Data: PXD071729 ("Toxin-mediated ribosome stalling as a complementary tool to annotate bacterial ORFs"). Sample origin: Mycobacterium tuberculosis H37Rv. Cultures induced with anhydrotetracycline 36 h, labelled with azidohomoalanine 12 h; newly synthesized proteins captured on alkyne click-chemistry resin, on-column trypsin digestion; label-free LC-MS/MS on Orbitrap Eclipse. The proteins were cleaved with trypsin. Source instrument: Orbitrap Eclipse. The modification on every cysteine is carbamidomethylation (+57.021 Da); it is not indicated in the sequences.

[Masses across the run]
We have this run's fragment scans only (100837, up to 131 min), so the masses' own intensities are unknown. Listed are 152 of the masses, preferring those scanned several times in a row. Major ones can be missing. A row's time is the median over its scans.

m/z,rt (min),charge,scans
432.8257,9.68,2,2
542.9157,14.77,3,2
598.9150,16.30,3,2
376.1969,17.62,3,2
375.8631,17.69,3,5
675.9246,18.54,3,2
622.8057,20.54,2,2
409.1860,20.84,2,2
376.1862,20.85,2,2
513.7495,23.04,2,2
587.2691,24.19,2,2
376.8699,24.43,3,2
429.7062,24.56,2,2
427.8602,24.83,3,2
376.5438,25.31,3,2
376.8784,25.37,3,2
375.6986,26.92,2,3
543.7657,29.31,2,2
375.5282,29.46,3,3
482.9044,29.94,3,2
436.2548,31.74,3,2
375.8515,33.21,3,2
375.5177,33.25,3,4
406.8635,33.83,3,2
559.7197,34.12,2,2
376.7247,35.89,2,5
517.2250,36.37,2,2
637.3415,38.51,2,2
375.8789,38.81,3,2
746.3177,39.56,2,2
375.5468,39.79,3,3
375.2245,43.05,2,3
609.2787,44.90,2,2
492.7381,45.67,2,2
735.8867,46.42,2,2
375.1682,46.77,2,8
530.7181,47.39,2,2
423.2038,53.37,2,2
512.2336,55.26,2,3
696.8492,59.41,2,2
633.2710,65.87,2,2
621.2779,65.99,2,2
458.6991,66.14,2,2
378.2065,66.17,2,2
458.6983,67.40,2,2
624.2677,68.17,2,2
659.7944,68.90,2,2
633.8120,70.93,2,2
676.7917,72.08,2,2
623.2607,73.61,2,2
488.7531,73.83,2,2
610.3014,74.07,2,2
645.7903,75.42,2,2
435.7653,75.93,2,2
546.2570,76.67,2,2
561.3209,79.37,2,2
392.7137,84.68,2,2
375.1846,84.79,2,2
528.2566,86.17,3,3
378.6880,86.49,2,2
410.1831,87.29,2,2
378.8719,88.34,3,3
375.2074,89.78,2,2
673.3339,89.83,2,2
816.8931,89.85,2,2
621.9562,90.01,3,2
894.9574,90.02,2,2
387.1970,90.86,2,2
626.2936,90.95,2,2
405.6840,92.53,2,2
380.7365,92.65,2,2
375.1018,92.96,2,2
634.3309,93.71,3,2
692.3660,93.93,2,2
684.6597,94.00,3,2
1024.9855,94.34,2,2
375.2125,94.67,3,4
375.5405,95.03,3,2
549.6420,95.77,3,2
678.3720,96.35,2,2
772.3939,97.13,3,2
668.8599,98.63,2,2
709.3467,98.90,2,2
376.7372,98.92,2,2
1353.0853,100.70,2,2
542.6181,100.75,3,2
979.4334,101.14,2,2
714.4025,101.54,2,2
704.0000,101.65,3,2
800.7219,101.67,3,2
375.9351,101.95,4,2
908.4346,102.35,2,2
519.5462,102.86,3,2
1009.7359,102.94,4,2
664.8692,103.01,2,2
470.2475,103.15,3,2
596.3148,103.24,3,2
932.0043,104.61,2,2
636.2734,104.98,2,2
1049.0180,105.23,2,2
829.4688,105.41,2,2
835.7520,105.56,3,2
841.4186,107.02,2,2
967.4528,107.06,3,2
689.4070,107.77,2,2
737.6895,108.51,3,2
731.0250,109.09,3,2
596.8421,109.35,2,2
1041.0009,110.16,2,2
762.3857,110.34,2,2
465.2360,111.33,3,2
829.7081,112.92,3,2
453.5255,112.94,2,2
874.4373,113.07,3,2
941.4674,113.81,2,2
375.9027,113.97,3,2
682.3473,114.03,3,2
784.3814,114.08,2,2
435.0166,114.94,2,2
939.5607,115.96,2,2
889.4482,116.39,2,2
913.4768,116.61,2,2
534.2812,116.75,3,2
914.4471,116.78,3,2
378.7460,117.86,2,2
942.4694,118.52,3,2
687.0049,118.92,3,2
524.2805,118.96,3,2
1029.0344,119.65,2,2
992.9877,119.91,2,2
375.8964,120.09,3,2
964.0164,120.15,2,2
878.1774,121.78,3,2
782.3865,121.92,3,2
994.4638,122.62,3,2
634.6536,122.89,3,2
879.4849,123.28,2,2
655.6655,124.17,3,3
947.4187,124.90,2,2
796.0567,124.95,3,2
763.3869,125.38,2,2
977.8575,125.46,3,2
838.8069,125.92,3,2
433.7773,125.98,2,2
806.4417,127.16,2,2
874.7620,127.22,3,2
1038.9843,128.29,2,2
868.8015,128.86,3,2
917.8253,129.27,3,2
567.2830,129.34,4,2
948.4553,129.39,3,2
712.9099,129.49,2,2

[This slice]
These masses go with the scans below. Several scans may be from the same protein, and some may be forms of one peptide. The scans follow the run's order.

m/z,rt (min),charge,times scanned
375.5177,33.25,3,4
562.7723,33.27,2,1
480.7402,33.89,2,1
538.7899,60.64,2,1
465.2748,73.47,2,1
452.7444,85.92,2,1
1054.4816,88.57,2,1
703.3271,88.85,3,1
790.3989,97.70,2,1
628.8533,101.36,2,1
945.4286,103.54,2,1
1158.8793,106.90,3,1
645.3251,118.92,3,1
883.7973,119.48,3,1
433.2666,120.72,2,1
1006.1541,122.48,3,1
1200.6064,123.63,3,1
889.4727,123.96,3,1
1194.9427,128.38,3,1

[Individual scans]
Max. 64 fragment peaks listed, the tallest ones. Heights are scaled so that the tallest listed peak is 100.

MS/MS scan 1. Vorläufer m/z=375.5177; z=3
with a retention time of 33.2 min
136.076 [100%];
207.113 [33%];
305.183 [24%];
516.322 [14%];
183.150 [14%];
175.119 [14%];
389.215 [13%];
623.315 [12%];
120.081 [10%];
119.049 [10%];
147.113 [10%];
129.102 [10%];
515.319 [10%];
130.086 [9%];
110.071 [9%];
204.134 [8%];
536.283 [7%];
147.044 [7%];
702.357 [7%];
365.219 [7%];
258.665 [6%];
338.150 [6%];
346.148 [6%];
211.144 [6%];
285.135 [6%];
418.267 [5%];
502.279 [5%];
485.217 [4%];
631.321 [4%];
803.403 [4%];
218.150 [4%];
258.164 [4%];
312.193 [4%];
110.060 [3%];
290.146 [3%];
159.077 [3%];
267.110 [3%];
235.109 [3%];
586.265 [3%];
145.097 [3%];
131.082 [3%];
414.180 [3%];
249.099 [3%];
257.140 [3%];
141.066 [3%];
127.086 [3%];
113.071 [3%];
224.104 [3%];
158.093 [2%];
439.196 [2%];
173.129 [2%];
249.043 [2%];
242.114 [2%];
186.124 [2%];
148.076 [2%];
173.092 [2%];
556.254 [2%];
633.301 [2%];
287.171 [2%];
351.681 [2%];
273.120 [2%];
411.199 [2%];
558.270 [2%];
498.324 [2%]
Candidates:
1. YGTTAEHFAK (99%)
From: propanoyl-CoA C-acyltransferase (ltp1, O33332)
Interpreted peaks:
imm H: 110.071
imm F: 120.081
y1-H2O: 129.102
y1-NH3: 130.086
imm Y: 136.076
y1: 147.113
y2: 218.150
y6++: 351.681
y3: 365.219
internal EHF: 414.180
internal TAEH: 439.196
internal AEHF: 485.217
y4: 502.279
y5: 631.321
y6: 702.357
y7: 803.403

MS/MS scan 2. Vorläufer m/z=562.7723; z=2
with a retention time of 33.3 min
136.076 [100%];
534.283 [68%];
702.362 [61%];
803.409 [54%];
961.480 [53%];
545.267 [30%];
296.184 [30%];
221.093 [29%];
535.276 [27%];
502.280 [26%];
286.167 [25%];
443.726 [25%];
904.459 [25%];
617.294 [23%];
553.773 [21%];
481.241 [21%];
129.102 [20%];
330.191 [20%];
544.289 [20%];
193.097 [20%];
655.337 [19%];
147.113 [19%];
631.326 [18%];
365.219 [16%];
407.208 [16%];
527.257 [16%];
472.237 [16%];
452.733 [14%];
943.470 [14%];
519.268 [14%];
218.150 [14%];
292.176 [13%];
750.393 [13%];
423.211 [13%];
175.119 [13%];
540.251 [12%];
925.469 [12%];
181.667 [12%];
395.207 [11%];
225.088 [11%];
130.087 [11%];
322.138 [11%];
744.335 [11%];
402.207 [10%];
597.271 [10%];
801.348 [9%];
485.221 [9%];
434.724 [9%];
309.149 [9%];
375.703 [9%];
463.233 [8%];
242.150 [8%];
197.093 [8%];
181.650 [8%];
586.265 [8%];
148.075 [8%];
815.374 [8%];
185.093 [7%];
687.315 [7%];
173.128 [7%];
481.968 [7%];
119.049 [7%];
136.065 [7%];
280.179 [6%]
The same neutral mass as scan 1, at another charge and at about the same time. Recurring here: scan 1's y1, y2, y3, y4, y5, y6 and y7.
Candidates:
1. YGTTAEHFAK (99%)
From: propanoyl-CoA C-acyltransferase (ltp1, O33332)
Interpreted peaks:
y1-H2O: 129.102
y1-NH3: 130.087
imm Y: 136.076
y1: 147.113
a2: 193.097
y2: 218.150
b2: 221.093
b3: 322.138
y3: 365.219
y7++: 402.207
y8-H2O++: 443.726
y8++: 452.733
y9-H2O++: 472.237
y9++: 481.241
y4: 502.280
p-H2O++: 553.773
y5: 631.326
y6: 702.362
y7: 803.409
y8: 904.459
y9-H2O: 943.470
y9: 961.480

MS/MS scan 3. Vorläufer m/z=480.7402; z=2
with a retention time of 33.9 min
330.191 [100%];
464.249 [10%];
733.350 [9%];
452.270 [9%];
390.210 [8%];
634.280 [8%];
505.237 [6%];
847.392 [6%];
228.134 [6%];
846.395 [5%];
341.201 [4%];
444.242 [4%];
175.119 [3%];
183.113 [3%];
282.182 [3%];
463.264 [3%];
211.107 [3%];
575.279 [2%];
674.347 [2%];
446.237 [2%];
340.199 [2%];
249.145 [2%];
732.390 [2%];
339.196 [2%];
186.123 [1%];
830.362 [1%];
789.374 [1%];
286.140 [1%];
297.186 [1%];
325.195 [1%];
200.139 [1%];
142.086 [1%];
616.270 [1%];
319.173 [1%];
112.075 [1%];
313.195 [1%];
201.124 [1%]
Candidates:
1. LNVEDAGSR (99%)
From: Putative cytochrome P450 126 (cyp126, P9WPN9)
Interpreted peaks:
y1: 175.119
a2: 200.139
b2-NH3: 211.107
b2: 228.134
y3: 319.173
y4: 390.210
y5: 505.237
y6-H2O: 616.270
y6: 634.280
y7: 733.350
y8-NH3: 830.362
y8: 847.392
Likely interfering peptide: IGDVEAAER [z=2] - b3 286.140, y4 446.237, y5 575.279, y6 674.347, y7 789.374, y8 846.395

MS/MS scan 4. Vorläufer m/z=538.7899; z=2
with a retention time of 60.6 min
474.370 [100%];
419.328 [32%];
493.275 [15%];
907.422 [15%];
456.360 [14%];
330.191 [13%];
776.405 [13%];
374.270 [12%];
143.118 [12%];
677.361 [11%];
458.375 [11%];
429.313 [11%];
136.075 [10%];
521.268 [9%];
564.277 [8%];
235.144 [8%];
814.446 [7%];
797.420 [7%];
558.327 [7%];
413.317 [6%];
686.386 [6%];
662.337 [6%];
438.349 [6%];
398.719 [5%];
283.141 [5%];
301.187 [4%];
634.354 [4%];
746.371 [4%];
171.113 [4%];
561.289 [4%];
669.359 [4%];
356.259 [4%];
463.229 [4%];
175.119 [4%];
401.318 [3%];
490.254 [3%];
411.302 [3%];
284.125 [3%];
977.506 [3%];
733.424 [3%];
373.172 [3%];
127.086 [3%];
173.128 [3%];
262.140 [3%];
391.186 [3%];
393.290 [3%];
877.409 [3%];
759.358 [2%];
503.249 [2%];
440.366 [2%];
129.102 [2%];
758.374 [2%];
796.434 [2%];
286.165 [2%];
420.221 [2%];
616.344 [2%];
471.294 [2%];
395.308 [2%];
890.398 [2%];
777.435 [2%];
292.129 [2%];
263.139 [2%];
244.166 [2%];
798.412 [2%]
Candidates:
1. VYQQSGLGPK (99%)
From: propanoyl-CoA C-acyltransferase (ltp1, O33332)
Interpreted peaks:
y1-H2O: 129.102
imm Y: 136.075
a2: 235.144
y2: 244.166
b2: 263.139
y3: 301.187
y8-H2O++: 398.719
y5: 471.294
y6: 558.327
y7-NH3: 669.359
y7: 686.386
y8-H2O: 796.434
y8-NH3: 797.420
y8: 814.446
y9: 977.506

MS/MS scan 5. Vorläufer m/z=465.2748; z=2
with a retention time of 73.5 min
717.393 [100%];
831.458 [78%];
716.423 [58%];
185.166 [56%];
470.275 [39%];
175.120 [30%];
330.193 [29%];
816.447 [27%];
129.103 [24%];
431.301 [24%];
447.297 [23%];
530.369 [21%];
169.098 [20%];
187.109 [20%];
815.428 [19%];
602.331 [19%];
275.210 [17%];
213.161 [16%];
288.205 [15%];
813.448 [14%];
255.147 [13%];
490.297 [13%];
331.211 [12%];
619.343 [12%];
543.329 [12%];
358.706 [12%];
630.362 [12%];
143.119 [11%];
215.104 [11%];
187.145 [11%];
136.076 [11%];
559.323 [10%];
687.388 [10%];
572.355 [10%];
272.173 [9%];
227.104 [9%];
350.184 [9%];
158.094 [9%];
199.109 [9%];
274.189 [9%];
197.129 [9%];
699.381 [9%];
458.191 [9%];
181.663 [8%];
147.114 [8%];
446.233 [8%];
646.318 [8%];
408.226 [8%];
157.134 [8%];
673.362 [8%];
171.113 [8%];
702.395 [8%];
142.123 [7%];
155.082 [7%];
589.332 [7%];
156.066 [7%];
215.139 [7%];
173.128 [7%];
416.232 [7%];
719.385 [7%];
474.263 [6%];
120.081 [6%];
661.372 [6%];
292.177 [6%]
Candidates:
1. LVSSGLTPR (99%)
From: Putative cytochrome P450 126 (cyp126, P9WPN9)
Interpreted peaks:
y1-NH3: 158.094
y1: 175.120
a2: 185.166
b2: 213.161
y2-NH3: 255.147
y2: 272.173
y5: 543.329
y6: 630.362
y7-H2O: 699.381
y7: 717.393

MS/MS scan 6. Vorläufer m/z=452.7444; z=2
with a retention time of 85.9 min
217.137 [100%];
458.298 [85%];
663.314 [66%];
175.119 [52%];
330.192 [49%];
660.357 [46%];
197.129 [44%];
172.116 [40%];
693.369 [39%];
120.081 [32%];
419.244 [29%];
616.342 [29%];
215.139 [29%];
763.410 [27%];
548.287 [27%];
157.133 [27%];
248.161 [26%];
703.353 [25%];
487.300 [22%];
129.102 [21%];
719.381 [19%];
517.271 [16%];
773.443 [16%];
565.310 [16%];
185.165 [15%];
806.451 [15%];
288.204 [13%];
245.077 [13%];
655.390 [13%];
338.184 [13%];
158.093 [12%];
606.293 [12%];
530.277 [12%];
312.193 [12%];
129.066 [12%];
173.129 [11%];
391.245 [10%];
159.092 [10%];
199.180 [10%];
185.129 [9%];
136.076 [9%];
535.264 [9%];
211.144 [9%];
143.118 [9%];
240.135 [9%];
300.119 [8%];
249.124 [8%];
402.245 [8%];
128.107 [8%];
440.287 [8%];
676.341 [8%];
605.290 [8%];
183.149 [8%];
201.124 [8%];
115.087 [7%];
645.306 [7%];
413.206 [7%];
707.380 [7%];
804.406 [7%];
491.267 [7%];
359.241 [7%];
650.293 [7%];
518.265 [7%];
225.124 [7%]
Candidates:
1. MISDPLTK (99%)
From: propanoyl-CoA C-acyltransferase (ltp1, O33332)
Interpreted peaks:
y1-H2O: 129.102
a2: 217.137
y2: 248.161
internal SDP: 300.119
internal PLT: 312.193
internal ISDP: 413.206
y4-H2O: 440.287
y4: 458.298
y6: 660.357
y7: 773.443

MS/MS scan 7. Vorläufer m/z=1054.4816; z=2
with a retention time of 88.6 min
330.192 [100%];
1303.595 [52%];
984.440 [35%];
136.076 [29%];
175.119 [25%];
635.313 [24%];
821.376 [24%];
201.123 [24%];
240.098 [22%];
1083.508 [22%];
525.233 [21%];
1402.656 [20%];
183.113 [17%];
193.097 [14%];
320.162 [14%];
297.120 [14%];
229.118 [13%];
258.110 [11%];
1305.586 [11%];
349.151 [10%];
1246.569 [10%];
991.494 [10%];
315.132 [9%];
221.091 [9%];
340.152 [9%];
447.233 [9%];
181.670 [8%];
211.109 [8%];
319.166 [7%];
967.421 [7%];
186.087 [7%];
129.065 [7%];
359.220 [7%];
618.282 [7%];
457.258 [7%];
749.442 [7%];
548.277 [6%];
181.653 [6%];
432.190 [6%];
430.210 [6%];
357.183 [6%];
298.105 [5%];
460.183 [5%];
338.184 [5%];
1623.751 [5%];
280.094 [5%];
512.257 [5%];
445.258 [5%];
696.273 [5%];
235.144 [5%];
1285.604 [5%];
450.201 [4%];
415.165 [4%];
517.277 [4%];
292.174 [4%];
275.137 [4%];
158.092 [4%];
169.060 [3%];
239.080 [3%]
Candidates:
1. EVEQGYVGYVYGESTSGQR (99%)
From: propanoyl-CoA C-acyltransferase (ltp1, O33332)
Interpreted peaks:
imm Y: 136.076
y1-NH3: 158.092
y1: 175.119
internal QG: 186.087
internal GY-CO: 193.097
a2: 201.123
b2-H2O: 211.109
internal GY: 221.091
b2: 229.118
internal EQ-H2O: 240.098
internal EQ: 258.110
internal EQG-H2O: 297.120
internal EQG: 315.132
internal GYV: 320.162
b3-H2O: 340.152
internal QGY: 349.151
y4-NH3: 430.210
y4: 447.233
b5-H2O: 525.233
y5: 548.277
y6-NH3: 618.282
y6: 635.313
y8: 821.376
y9-NH3: 967.421
y9: 984.440
y10: 1083.508
y11: 1246.569
y12: 1303.595
y13: 1402.656

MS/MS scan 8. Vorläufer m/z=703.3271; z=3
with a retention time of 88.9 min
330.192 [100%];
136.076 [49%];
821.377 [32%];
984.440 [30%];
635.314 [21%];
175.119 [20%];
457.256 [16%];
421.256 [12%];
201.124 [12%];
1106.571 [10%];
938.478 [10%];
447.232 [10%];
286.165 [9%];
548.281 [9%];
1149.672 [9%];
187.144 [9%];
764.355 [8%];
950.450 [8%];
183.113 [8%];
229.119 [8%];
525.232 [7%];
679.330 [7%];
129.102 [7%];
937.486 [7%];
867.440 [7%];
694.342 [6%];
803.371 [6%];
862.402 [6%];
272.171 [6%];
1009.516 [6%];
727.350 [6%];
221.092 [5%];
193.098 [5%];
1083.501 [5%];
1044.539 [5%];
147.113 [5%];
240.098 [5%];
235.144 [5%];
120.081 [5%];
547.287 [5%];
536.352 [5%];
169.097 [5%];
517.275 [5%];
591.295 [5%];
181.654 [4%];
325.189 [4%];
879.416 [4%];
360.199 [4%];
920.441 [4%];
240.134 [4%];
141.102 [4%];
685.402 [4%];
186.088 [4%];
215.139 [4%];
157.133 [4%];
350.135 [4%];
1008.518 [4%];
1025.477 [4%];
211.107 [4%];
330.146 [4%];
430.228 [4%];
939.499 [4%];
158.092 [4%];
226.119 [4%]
The same neutral mass as scan 7, in a different charge state and at about the same time. The peaks in common include that scan's b2, y1, y4, y5, y6, y8, y9 and y10.
Candidates:
1. EVEQGYVGYVYGESTSGQR (99%)
From: propanoyl-CoA C-acyltransferase (ltp1, O33332)
Interpreted peaks:
imm Y: 136.076
y1-NH3: 158.092
y1: 175.119
a2: 201.124
b2-H2O: 211.107
b2: 229.119
internal YGE: 350.135
y3: 360.199
y4: 447.232
b5-H2O: 525.232
y5: 548.281
y6: 635.314
y7: 764.355
y8-H2O: 803.371
y8: 821.377
b8: 862.402
y9: 984.440
y10: 1083.501

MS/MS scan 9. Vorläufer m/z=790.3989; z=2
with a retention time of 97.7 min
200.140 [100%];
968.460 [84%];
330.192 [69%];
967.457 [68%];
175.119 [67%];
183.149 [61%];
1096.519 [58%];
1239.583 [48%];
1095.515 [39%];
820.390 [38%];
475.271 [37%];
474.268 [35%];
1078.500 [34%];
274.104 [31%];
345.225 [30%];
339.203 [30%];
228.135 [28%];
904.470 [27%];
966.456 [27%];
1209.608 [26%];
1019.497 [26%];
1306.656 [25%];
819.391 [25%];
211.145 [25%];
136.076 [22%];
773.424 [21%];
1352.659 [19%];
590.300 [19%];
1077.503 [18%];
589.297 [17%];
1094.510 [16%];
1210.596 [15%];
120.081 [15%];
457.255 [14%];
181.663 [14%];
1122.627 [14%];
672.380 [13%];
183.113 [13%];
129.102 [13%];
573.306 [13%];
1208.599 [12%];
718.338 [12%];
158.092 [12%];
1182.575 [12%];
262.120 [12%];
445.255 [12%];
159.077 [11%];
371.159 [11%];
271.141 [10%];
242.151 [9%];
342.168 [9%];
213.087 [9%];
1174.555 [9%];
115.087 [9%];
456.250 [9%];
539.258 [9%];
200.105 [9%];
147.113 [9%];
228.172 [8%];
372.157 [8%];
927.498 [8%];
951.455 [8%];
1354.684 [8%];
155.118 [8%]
Candidates:
1. NIIGYDMTVQAAQR (99%)
From: propanoyl-CoA C-acyltransferase (ltp1, O33332)
Interpreted peaks:
imm Y: 136.076
y1-NH3: 158.092
y1: 175.119
a2: 200.140
b2: 228.135
internal QAA: 271.141
y4: 445.255
y5: 573.306
y6: 672.380
y7: 773.424
y8: 904.470
y9: 1019.497
y10: 1182.575
y11: 1239.583
y12: 1352.659
Likely interfering peptide: TGDPLQFTEDEGIR [z=2] - b2 159.077, b3 274.104, y3 345.225, b4 371.159, y4 474.268, y5 589.297, y6 718.338, y7 819.391, y8 966.456, y9 1094.510

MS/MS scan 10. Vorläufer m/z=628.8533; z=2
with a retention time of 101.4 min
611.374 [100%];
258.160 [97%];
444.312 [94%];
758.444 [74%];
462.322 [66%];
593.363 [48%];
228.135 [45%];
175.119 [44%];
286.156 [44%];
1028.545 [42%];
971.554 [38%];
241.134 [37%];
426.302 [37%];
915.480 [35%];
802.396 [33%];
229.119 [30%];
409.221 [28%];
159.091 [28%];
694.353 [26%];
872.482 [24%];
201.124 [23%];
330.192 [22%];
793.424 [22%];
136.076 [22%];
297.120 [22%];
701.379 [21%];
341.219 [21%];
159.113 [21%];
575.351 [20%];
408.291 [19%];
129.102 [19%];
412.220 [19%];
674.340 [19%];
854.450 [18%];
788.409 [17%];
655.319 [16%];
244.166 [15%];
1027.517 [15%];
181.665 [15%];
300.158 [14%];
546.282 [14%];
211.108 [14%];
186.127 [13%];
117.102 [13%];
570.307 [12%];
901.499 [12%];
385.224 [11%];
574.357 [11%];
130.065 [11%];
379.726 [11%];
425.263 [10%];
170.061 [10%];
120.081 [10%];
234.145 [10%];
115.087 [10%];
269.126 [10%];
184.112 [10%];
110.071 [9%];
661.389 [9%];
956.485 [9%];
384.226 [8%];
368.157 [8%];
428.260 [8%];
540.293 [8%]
Candidates:
1. WVVNPSGGLISK (99%)
From: propanoyl-CoA C-acyltransferase (ltp1, O33332)
Interpreted peaks:
y1-H2O: 129.102
imm W: 159.091
internal GGL: 228.135
y2: 234.145
a2: 258.160
b2: 286.156
internal GGLI: 341.219
y8++: 379.726
b3: 385.224
internal PSGGL: 412.220
y6: 574.357
y7: 661.389
y8: 758.444
y9: 872.482
y10: 971.554
Likely interfering peptide: VEAYVGLDSFR [z=2] - y1 175.119, b2 229.119, b3 300.158, y3 409.221, y6 694.353, y7 793.424, y8 956.485, y9 1027.517

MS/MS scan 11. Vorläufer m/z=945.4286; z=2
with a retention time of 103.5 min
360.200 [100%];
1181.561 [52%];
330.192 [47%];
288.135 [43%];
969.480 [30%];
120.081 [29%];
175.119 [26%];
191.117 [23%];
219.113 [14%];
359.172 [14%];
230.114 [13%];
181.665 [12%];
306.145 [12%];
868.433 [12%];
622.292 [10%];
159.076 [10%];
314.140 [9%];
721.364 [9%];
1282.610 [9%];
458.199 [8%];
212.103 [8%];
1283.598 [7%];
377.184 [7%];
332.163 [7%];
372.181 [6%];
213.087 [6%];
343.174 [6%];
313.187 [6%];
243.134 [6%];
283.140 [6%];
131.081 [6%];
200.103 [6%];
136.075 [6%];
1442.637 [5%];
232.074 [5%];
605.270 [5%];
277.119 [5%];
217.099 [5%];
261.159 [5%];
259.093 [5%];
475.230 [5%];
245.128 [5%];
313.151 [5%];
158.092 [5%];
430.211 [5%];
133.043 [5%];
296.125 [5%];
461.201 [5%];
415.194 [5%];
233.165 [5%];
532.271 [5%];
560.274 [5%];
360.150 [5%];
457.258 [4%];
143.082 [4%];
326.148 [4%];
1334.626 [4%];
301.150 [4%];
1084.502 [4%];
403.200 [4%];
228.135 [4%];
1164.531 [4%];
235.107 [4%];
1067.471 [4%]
Candidates:
1. AFSAACTPDTFVFDGQR (99%)
From: Conserved protein (Rv1732c, P71990)
Interpreted peaks:
imm F: 120.081
internal SA-CO: 131.081
imm C(cam): 133.043
internal AA: 143.082
y1-NH3: 158.092
internal SA: 159.076
y1: 175.119
a2: 191.117
internal SAA-H2O: 212.103
internal PD: 213.087
internal FS-H2O: 217.099
b2: 219.113
internal SAA: 230.114
internal AC: 232.074
internal FS: 235.107
b3-H2O: 288.135
b3: 306.145
y3-NH3: 343.174
b4-H2O: 359.172
y3: 360.200
b4: 377.184
b5-H2O: 430.211
y4-NH3: 458.199
internal PDTF: 461.201
y4: 475.230
internal PDTFV: 560.274
y5-NH3: 605.270
y5: 622.292
y6: 721.364
y7: 868.433
y8: 969.480
y9-NH3: 1067.471
y9: 1084.502
y10-NH3: 1164.531
y10: 1181.561
y11: 1282.610
y12: 1442.637

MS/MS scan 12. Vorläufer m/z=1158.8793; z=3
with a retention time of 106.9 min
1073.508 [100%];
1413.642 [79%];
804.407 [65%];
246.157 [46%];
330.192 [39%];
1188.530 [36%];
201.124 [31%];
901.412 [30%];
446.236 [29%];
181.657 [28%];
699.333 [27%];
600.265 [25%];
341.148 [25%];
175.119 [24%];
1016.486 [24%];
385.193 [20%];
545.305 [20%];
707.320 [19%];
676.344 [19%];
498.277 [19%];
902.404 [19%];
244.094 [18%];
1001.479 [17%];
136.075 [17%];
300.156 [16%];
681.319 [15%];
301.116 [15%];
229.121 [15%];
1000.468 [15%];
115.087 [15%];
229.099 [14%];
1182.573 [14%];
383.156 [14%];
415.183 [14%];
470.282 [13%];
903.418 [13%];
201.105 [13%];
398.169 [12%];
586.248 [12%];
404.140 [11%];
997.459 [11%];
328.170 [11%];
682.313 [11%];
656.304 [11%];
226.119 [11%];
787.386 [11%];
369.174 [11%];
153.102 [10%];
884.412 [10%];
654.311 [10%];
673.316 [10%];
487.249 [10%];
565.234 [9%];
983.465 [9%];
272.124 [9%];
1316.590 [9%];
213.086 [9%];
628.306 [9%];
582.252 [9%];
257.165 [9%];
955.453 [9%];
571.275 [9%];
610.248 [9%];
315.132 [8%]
Candidates:
1. DLADQGVPMVGISSNDVVTYPQDGPDQMVAEAR (99%)
From: Conserved protein (Rv1732c, P71990)
Interpreted peaks:
imm Y: 136.075
y1: 175.119
internal PM-CO: 201.105
a2: 201.124
internal PD: 213.086
internal PQ: 226.119
internal PM: 229.099
b2: 229.121
internal DQ: 244.094
y2: 246.157
internal AEA: 272.124
b3: 300.156
internal DQG: 301.116
internal ADQ: 315.132
internal VPM: 328.170
internal PQD: 341.148
internal GVPM: 385.193
internal PQDG: 398.169
internal SSND: 404.140
b4: 415.183
y4: 446.236
internal PMVGI: 498.277
y5: 545.305
b6-H2O: 582.252
b6: 600.265
internal PQDGPD: 610.248
y6: 676.344
b7-H2O: 681.319
b7-NH3: 682.313
b7: 699.333
y13++: 707.320
y7-NH3: 787.386
y7: 804.407
y8-H2O: 901.412
y8-NH3: 902.404
y9: 1016.486
y10: 1073.508
y11: 1188.530
y12: 1316.590
y13: 1413.642

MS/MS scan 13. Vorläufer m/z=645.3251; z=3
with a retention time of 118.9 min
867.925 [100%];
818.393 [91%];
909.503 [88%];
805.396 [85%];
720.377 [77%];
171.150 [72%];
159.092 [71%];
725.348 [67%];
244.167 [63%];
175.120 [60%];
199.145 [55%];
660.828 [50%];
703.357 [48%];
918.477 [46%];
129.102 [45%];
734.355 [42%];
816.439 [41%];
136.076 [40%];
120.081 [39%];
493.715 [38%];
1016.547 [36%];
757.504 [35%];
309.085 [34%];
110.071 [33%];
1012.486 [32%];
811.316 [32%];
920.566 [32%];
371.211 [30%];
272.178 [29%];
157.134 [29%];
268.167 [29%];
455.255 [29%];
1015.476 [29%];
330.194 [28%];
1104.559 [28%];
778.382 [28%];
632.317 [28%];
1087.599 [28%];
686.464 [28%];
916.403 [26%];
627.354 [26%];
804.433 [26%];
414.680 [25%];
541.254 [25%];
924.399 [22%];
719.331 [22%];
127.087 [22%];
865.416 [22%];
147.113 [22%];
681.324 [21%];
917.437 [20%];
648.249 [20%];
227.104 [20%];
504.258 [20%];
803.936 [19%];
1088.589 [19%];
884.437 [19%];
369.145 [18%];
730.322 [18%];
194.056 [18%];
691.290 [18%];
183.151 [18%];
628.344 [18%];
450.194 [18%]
Candidates:
1. VVVWEGSANRDPSVFDR via the M+1 peak (99%)
From: Putative cytochrome P450 126 (cyp126, P9WPN9)
Interpreted peaks:
imm F: 120.081
imm W: 159.092
a2: 171.150
y1: 175.120
b2: 199.145
y11++: 632.317
y12++: 660.828
y6-NH3: 703.357
y6: 720.377
y13++: 725.348
y14++: 818.393
y15++: 867.925

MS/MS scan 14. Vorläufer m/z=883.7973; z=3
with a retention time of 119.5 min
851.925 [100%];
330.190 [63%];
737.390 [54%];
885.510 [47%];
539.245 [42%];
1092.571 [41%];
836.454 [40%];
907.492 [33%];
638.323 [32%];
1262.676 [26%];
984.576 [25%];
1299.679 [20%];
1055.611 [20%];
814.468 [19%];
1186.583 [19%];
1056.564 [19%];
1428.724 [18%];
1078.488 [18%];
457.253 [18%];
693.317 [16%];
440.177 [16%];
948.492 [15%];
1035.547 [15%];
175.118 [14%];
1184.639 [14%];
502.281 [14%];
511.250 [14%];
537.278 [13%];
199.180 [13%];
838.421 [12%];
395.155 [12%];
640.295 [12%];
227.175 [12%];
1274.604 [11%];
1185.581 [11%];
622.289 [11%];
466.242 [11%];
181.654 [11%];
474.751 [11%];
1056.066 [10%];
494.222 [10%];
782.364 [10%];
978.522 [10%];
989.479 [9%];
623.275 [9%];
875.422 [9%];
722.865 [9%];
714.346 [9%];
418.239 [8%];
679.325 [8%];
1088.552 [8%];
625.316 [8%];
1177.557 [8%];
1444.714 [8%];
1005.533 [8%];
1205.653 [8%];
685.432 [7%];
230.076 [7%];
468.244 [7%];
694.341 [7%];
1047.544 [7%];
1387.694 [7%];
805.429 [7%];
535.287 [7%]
Candidates:
1. [-17.0265]-QVDNVTAALQHNIGLGGAAVVTAYQR (99%)
From: propanoyl-CoA C-acyltransferase (ltp1, O33332)
Interpreted peaks:
y1: 175.118
internal DN: 230.076
b4: 440.177
y3: 466.242
a5: 511.250
y4: 537.278
b5: 539.245
b6-H2O: 622.289
b6-NH3: 623.275
y5: 638.323
b6: 640.295
b7-H2O: 693.317
b13++: 694.341
b14-NH3++: 714.346
b14++: 722.865
y6: 737.390
b8: 782.364
y16-NH3++: 805.429
y7: 836.454
y8: 907.492
b20-NH3++: 948.492
y9: 978.522
y20++: 1005.533
y10: 1035.547
y21-NH3++: 1047.544
y21++: 1056.066
y21++ isotope: 1056.564
y11: 1092.571
y12: 1205.653
y13: 1262.676
b12: 1274.604
b13: 1387.694
b14: 1444.714

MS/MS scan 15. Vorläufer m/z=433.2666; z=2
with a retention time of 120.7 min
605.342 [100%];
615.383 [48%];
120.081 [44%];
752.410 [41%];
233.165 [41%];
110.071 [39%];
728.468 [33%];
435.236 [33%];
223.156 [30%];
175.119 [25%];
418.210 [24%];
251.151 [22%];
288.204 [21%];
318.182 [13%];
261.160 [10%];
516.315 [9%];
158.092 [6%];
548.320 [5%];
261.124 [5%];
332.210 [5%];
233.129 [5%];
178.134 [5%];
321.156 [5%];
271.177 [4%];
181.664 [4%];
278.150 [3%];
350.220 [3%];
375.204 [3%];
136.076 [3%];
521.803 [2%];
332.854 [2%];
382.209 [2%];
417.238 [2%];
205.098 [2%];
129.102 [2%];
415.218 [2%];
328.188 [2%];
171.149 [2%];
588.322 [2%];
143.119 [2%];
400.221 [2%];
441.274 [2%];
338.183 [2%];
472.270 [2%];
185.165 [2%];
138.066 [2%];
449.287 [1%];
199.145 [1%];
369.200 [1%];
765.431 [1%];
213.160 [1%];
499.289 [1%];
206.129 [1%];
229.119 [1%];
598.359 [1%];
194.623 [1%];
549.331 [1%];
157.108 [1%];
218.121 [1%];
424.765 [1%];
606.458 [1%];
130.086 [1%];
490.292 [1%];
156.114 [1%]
Candidates:
1. HLVVELR (99%)
From: Putative cytochrome P450 126 (cyp126, P9WPN9)
Interpreted peaks:
imm H: 110.071
y1-H2O: 157.108
y1-NH3: 158.092
y1: 175.119
a2: 223.156
b2: 251.151
y2-NH3: 271.177
y2: 288.204
internal VVE: 328.188
b3-H2O: 332.210
b3: 350.220
y3-NH3: 400.221
internal LVVE: 441.274
b4: 449.287
y4-NH3: 499.289
y4: 516.315
y5-NH3: 598.359
y5: 615.383
y6: 728.468

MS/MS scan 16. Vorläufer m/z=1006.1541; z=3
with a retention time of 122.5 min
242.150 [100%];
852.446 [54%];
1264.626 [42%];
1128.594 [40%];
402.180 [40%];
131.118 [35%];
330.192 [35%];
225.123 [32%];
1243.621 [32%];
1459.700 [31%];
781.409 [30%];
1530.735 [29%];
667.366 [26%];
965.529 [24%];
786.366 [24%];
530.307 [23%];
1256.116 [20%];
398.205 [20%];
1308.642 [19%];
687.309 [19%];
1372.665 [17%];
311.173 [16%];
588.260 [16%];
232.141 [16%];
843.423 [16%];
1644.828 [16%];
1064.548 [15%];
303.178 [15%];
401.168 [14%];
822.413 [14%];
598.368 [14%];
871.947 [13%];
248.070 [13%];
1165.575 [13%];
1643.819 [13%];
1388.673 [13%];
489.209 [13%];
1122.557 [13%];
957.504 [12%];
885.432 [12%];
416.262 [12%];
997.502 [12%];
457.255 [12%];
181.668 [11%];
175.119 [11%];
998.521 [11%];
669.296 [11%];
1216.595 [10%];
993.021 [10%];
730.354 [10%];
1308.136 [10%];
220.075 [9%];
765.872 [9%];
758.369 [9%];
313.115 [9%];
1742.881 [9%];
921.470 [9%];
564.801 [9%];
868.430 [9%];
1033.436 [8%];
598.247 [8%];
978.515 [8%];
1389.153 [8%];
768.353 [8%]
Candidates:
1. LQCSPTSDGSAAVVLASEDYLANHNLAGR (99%)
From: propanoyl-CoA C-acyltransferase (ltp1, O33332)
Interpreted peaks:
y1: 175.119
internal CS-CO: 220.075
b2-NH3: 225.123
y2: 232.141
b2: 242.150
internal CS: 248.070
y3: 303.178
internal PTSD: 401.168
b3: 402.180
y4: 416.262
y5: 530.307
y10++: 564.801
y6: 667.366
b6: 687.309
y13++: 730.354
y14++: 765.872
y7: 781.409
y15++: 822.413
y8: 852.446
y16++: 871.947
y9: 965.529
b10: 1033.436
y21++: 1064.548
y10: 1128.594
y23++: 1165.575
y11: 1243.621
y25-NH3++: 1256.116
y25++: 1264.626
y26++: 1308.136
y26++ isotope: 1308.642
y12: 1372.665
y13: 1459.700
y14: 1530.735
y15: 1643.819
y15 isotope: 1644.828
y16: 1742.881

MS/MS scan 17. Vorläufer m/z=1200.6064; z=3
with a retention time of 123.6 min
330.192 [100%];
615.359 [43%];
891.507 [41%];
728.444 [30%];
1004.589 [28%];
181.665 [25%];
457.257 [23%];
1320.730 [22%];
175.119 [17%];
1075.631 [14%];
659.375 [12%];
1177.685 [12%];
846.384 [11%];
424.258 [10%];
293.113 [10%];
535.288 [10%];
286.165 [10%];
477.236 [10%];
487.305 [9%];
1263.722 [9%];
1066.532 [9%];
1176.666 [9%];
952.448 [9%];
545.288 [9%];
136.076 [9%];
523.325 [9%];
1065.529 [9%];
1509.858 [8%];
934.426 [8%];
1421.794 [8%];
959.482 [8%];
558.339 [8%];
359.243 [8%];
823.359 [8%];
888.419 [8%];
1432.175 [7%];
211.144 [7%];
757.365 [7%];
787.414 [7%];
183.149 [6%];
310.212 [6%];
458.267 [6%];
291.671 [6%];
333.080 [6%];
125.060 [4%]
Candidates:
1. ALYELGM[+15.9949]TGIPIVNVNNNCSTGSTALYLGAQAIR via the M+2 peak (40%)
2. ALYELGM[+15.9949]TGIPIVNVNNN[+0.9840]CSTGSTALYLGAQAIR via the M+1 peak (15%)
3. ALYELGM[+15.9949]TGIPIVNVNN[+0.9840]NCSTGSTALYLGAQAIR via the M+1 peak (10%)
4. ALYELGM[+15.9949]TGIPIVN[+0.9840]VNNNCSTGSTALYLGAQAIR via the M+1 peak (10%)
5. anything else (25%)
Either deamidation, or the instrument picked a heavier isotope.
From: propanoyl-CoA C-acyltransferase (ltp1, O33332), if the peptide is right
Interpreted peaks (top candidate):
imm Y: 136.076
y1: 175.119
internal IP-CO: 183.149
internal IP: 211.144
internal YE: 293.113
internal PIV: 310.212
y3: 359.243
internal PIVN: 424.258
b4: 477.236
y4: 487.305
internal PIVNV: 523.325
y5: 558.339
y6: 615.359
y7: 728.444
y8: 891.507
b9-H2O: 934.426
b9: 952.448
y9: 1004.589
b10: 1065.529
b10 isotope: 1066.532
y10: 1075.631
y11: 1176.666
y12: 1263.722
y13: 1320.730
y14: 1421.794

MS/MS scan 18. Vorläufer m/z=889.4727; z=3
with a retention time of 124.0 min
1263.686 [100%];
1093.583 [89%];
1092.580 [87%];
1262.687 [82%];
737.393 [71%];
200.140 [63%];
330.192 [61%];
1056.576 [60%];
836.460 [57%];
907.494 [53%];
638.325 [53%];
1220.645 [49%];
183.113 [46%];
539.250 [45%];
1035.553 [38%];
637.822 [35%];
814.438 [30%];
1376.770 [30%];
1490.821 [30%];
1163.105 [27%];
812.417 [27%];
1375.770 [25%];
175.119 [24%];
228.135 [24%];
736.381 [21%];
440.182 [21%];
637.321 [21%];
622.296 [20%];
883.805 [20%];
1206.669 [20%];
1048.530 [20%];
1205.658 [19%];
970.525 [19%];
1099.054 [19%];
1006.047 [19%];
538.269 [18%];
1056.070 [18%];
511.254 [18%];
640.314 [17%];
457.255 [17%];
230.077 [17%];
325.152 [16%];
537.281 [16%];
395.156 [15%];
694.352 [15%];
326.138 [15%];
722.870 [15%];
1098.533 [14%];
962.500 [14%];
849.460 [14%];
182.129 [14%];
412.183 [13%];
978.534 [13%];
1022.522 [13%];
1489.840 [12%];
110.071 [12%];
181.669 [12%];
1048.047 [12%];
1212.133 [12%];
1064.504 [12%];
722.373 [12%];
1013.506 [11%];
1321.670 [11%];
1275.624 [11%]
Relative to scan 14, this peptide measures about 17.03 Da heavier. Recurring here: that scan's y7, y8, y9, y10, y11, y12, y13 and y21++.
Candidates:
1. QVDNVTAALQHNIGLGGAAVVTAYQR (99%)
From: propanoyl-CoA C-acyltransferase (ltp1, O33332)
Interpreted peaks:
imm H: 110.071
y1: 175.119
a2: 200.140
b2: 228.135
internal DN: 230.077
b3-H2O: 325.152
b3-NH3: 326.138
b4-NH3: 440.182
y4: 537.281
b5-H2O: 538.269
b5-NH3: 539.250
b12-H2O++: 637.321
y5: 638.325
b13-NH3++: 694.352
b14-H2O++: 722.373
b14-NH3++: 722.870
y6: 737.393
y7: 836.460
p-NH3+++: 883.805
y8: 907.494
y9: 978.534
b21-H2O++: 1006.047
b10-H2O: 1022.522
y10: 1035.553
y21++: 1056.070
b22-H2O++: 1056.576
y11: 1092.580
y11 isotope: 1093.583
y12: 1205.658
y12 isotope: 1206.669
y13: 1262.687
y13 isotope: 1263.686
y14: 1375.770
y14 isotope: 1376.770

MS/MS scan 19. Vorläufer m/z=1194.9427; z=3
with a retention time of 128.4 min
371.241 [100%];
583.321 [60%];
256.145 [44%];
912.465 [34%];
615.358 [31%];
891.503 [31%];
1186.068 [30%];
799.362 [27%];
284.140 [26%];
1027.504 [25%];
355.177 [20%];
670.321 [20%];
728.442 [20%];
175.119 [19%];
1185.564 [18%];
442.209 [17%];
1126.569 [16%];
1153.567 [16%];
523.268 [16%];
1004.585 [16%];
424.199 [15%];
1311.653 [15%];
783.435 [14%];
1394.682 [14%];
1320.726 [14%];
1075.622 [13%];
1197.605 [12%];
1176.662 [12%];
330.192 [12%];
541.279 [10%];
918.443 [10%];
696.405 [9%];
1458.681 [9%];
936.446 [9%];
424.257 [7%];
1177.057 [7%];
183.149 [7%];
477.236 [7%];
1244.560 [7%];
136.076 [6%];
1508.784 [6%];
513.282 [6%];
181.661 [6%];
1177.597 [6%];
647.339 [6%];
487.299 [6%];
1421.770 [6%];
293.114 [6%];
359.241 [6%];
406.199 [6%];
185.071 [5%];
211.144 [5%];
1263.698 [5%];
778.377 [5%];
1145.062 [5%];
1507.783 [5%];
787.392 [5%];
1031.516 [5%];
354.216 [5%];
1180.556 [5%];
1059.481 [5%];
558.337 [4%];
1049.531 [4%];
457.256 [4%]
Candidates:
1. ALYELGMTGIPIVNVNNNCSTGSTALYLGAQAIR via the M+1 peak (95%)
From: propanoyl-CoA C-acyltransferase (ltp1, O33332)
Interpreted peaks:
imm Y: 136.076
y1: 175.119
y3: 359.241
internal LYE: 406.199
internal PIVN: 424.257
b4: 477.236
y4: 487.299
y5: 558.337
y6: 615.358
b6: 647.339
y7: 728.442
b7: 778.377
y8: 891.503
b9-H2O: 918.443
b9: 936.446
y9: 1004.585
b10-H2O: 1031.516
b10: 1049.531
y10: 1075.622
y22-NH3++: 1153.567
y11: 1176.662
y12: 1263.698
y13: 1320.726
y14: 1421.770
y15: 1508.784

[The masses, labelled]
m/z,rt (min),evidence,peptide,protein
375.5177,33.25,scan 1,YGTTAEHFAK,ltp1
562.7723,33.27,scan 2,YGTTAEHFAK,ltp1
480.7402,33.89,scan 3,LNVEDAGSR,cyp126
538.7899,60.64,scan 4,VYQQSGLGPK,ltp1
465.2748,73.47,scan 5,LVSSGLTPR,cyp126
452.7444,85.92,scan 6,MISDPLTK,ltp1
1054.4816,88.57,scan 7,EVEQGYVGYVYGESTSGQR,ltp1
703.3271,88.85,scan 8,EVEQGYVGYVYGESTSGQR,ltp1
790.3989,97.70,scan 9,NIIGYDMTVQAAQR,ltp1
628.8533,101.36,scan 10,WVVNPSGGLISK,ltp1
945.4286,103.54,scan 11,AFSAACTPDTFVFDGQR,Conserved protein (P71990)
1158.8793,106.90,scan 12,DLADQGVPMVGISSNDVVTYPQDGPDQMVAEAR,Conserved protein (P71990)
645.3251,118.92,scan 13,VVVWEGSANRDPSVFDR via the M+1 peak,cyp126
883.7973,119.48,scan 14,[-17.0265]-QVDNVTAALQHNIGLGGAAVVTAYQR,ltp1
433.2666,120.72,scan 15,HLVVELR,cyp126
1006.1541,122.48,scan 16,LQCSPTSDGSAAVVLASEDYLANHNLAGR,ltp1
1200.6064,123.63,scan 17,ALYELGM[+15.9949]TGIPIVNVNNNCSTGSTALYLGAQAIR via the M+2 peak (only a guess),"ltp1, if the peptide is right"
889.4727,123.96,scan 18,QVDNVTAALQHNIGLGGAAVVTAYQR,ltp1
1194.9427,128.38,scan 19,ALYELGMTGIPIVNVNNNCSTGSTALYLGAQAIR via the M+1 peak,ltp1

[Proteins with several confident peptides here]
- Scans 1, 2, 4, 6, 7, 8, 9, 10, 14, 16, 18 and 19: 9 peptides of propanoyl-CoA C-acyltransferase (ltp1, O33332). These scans cover residues 52-104, 168-177, 208-244, 267-290, 335-346 and 373-398 of its 401 residues. Scan 17 may belong here too.
- Scans 3, 5, 13 and 15: 4 peptides of Putative cytochrome P450 126 (cyp126, P9WPN9). These scans cover residues 109-117, 193-201, 324-340 and 406-412 of its 414 residues.
- Scans 11 and 12: 2 peptides of Conserved protein (Rv1732c, P71990). These scans cover residues 63-95 and 114-130 of its 182 residues.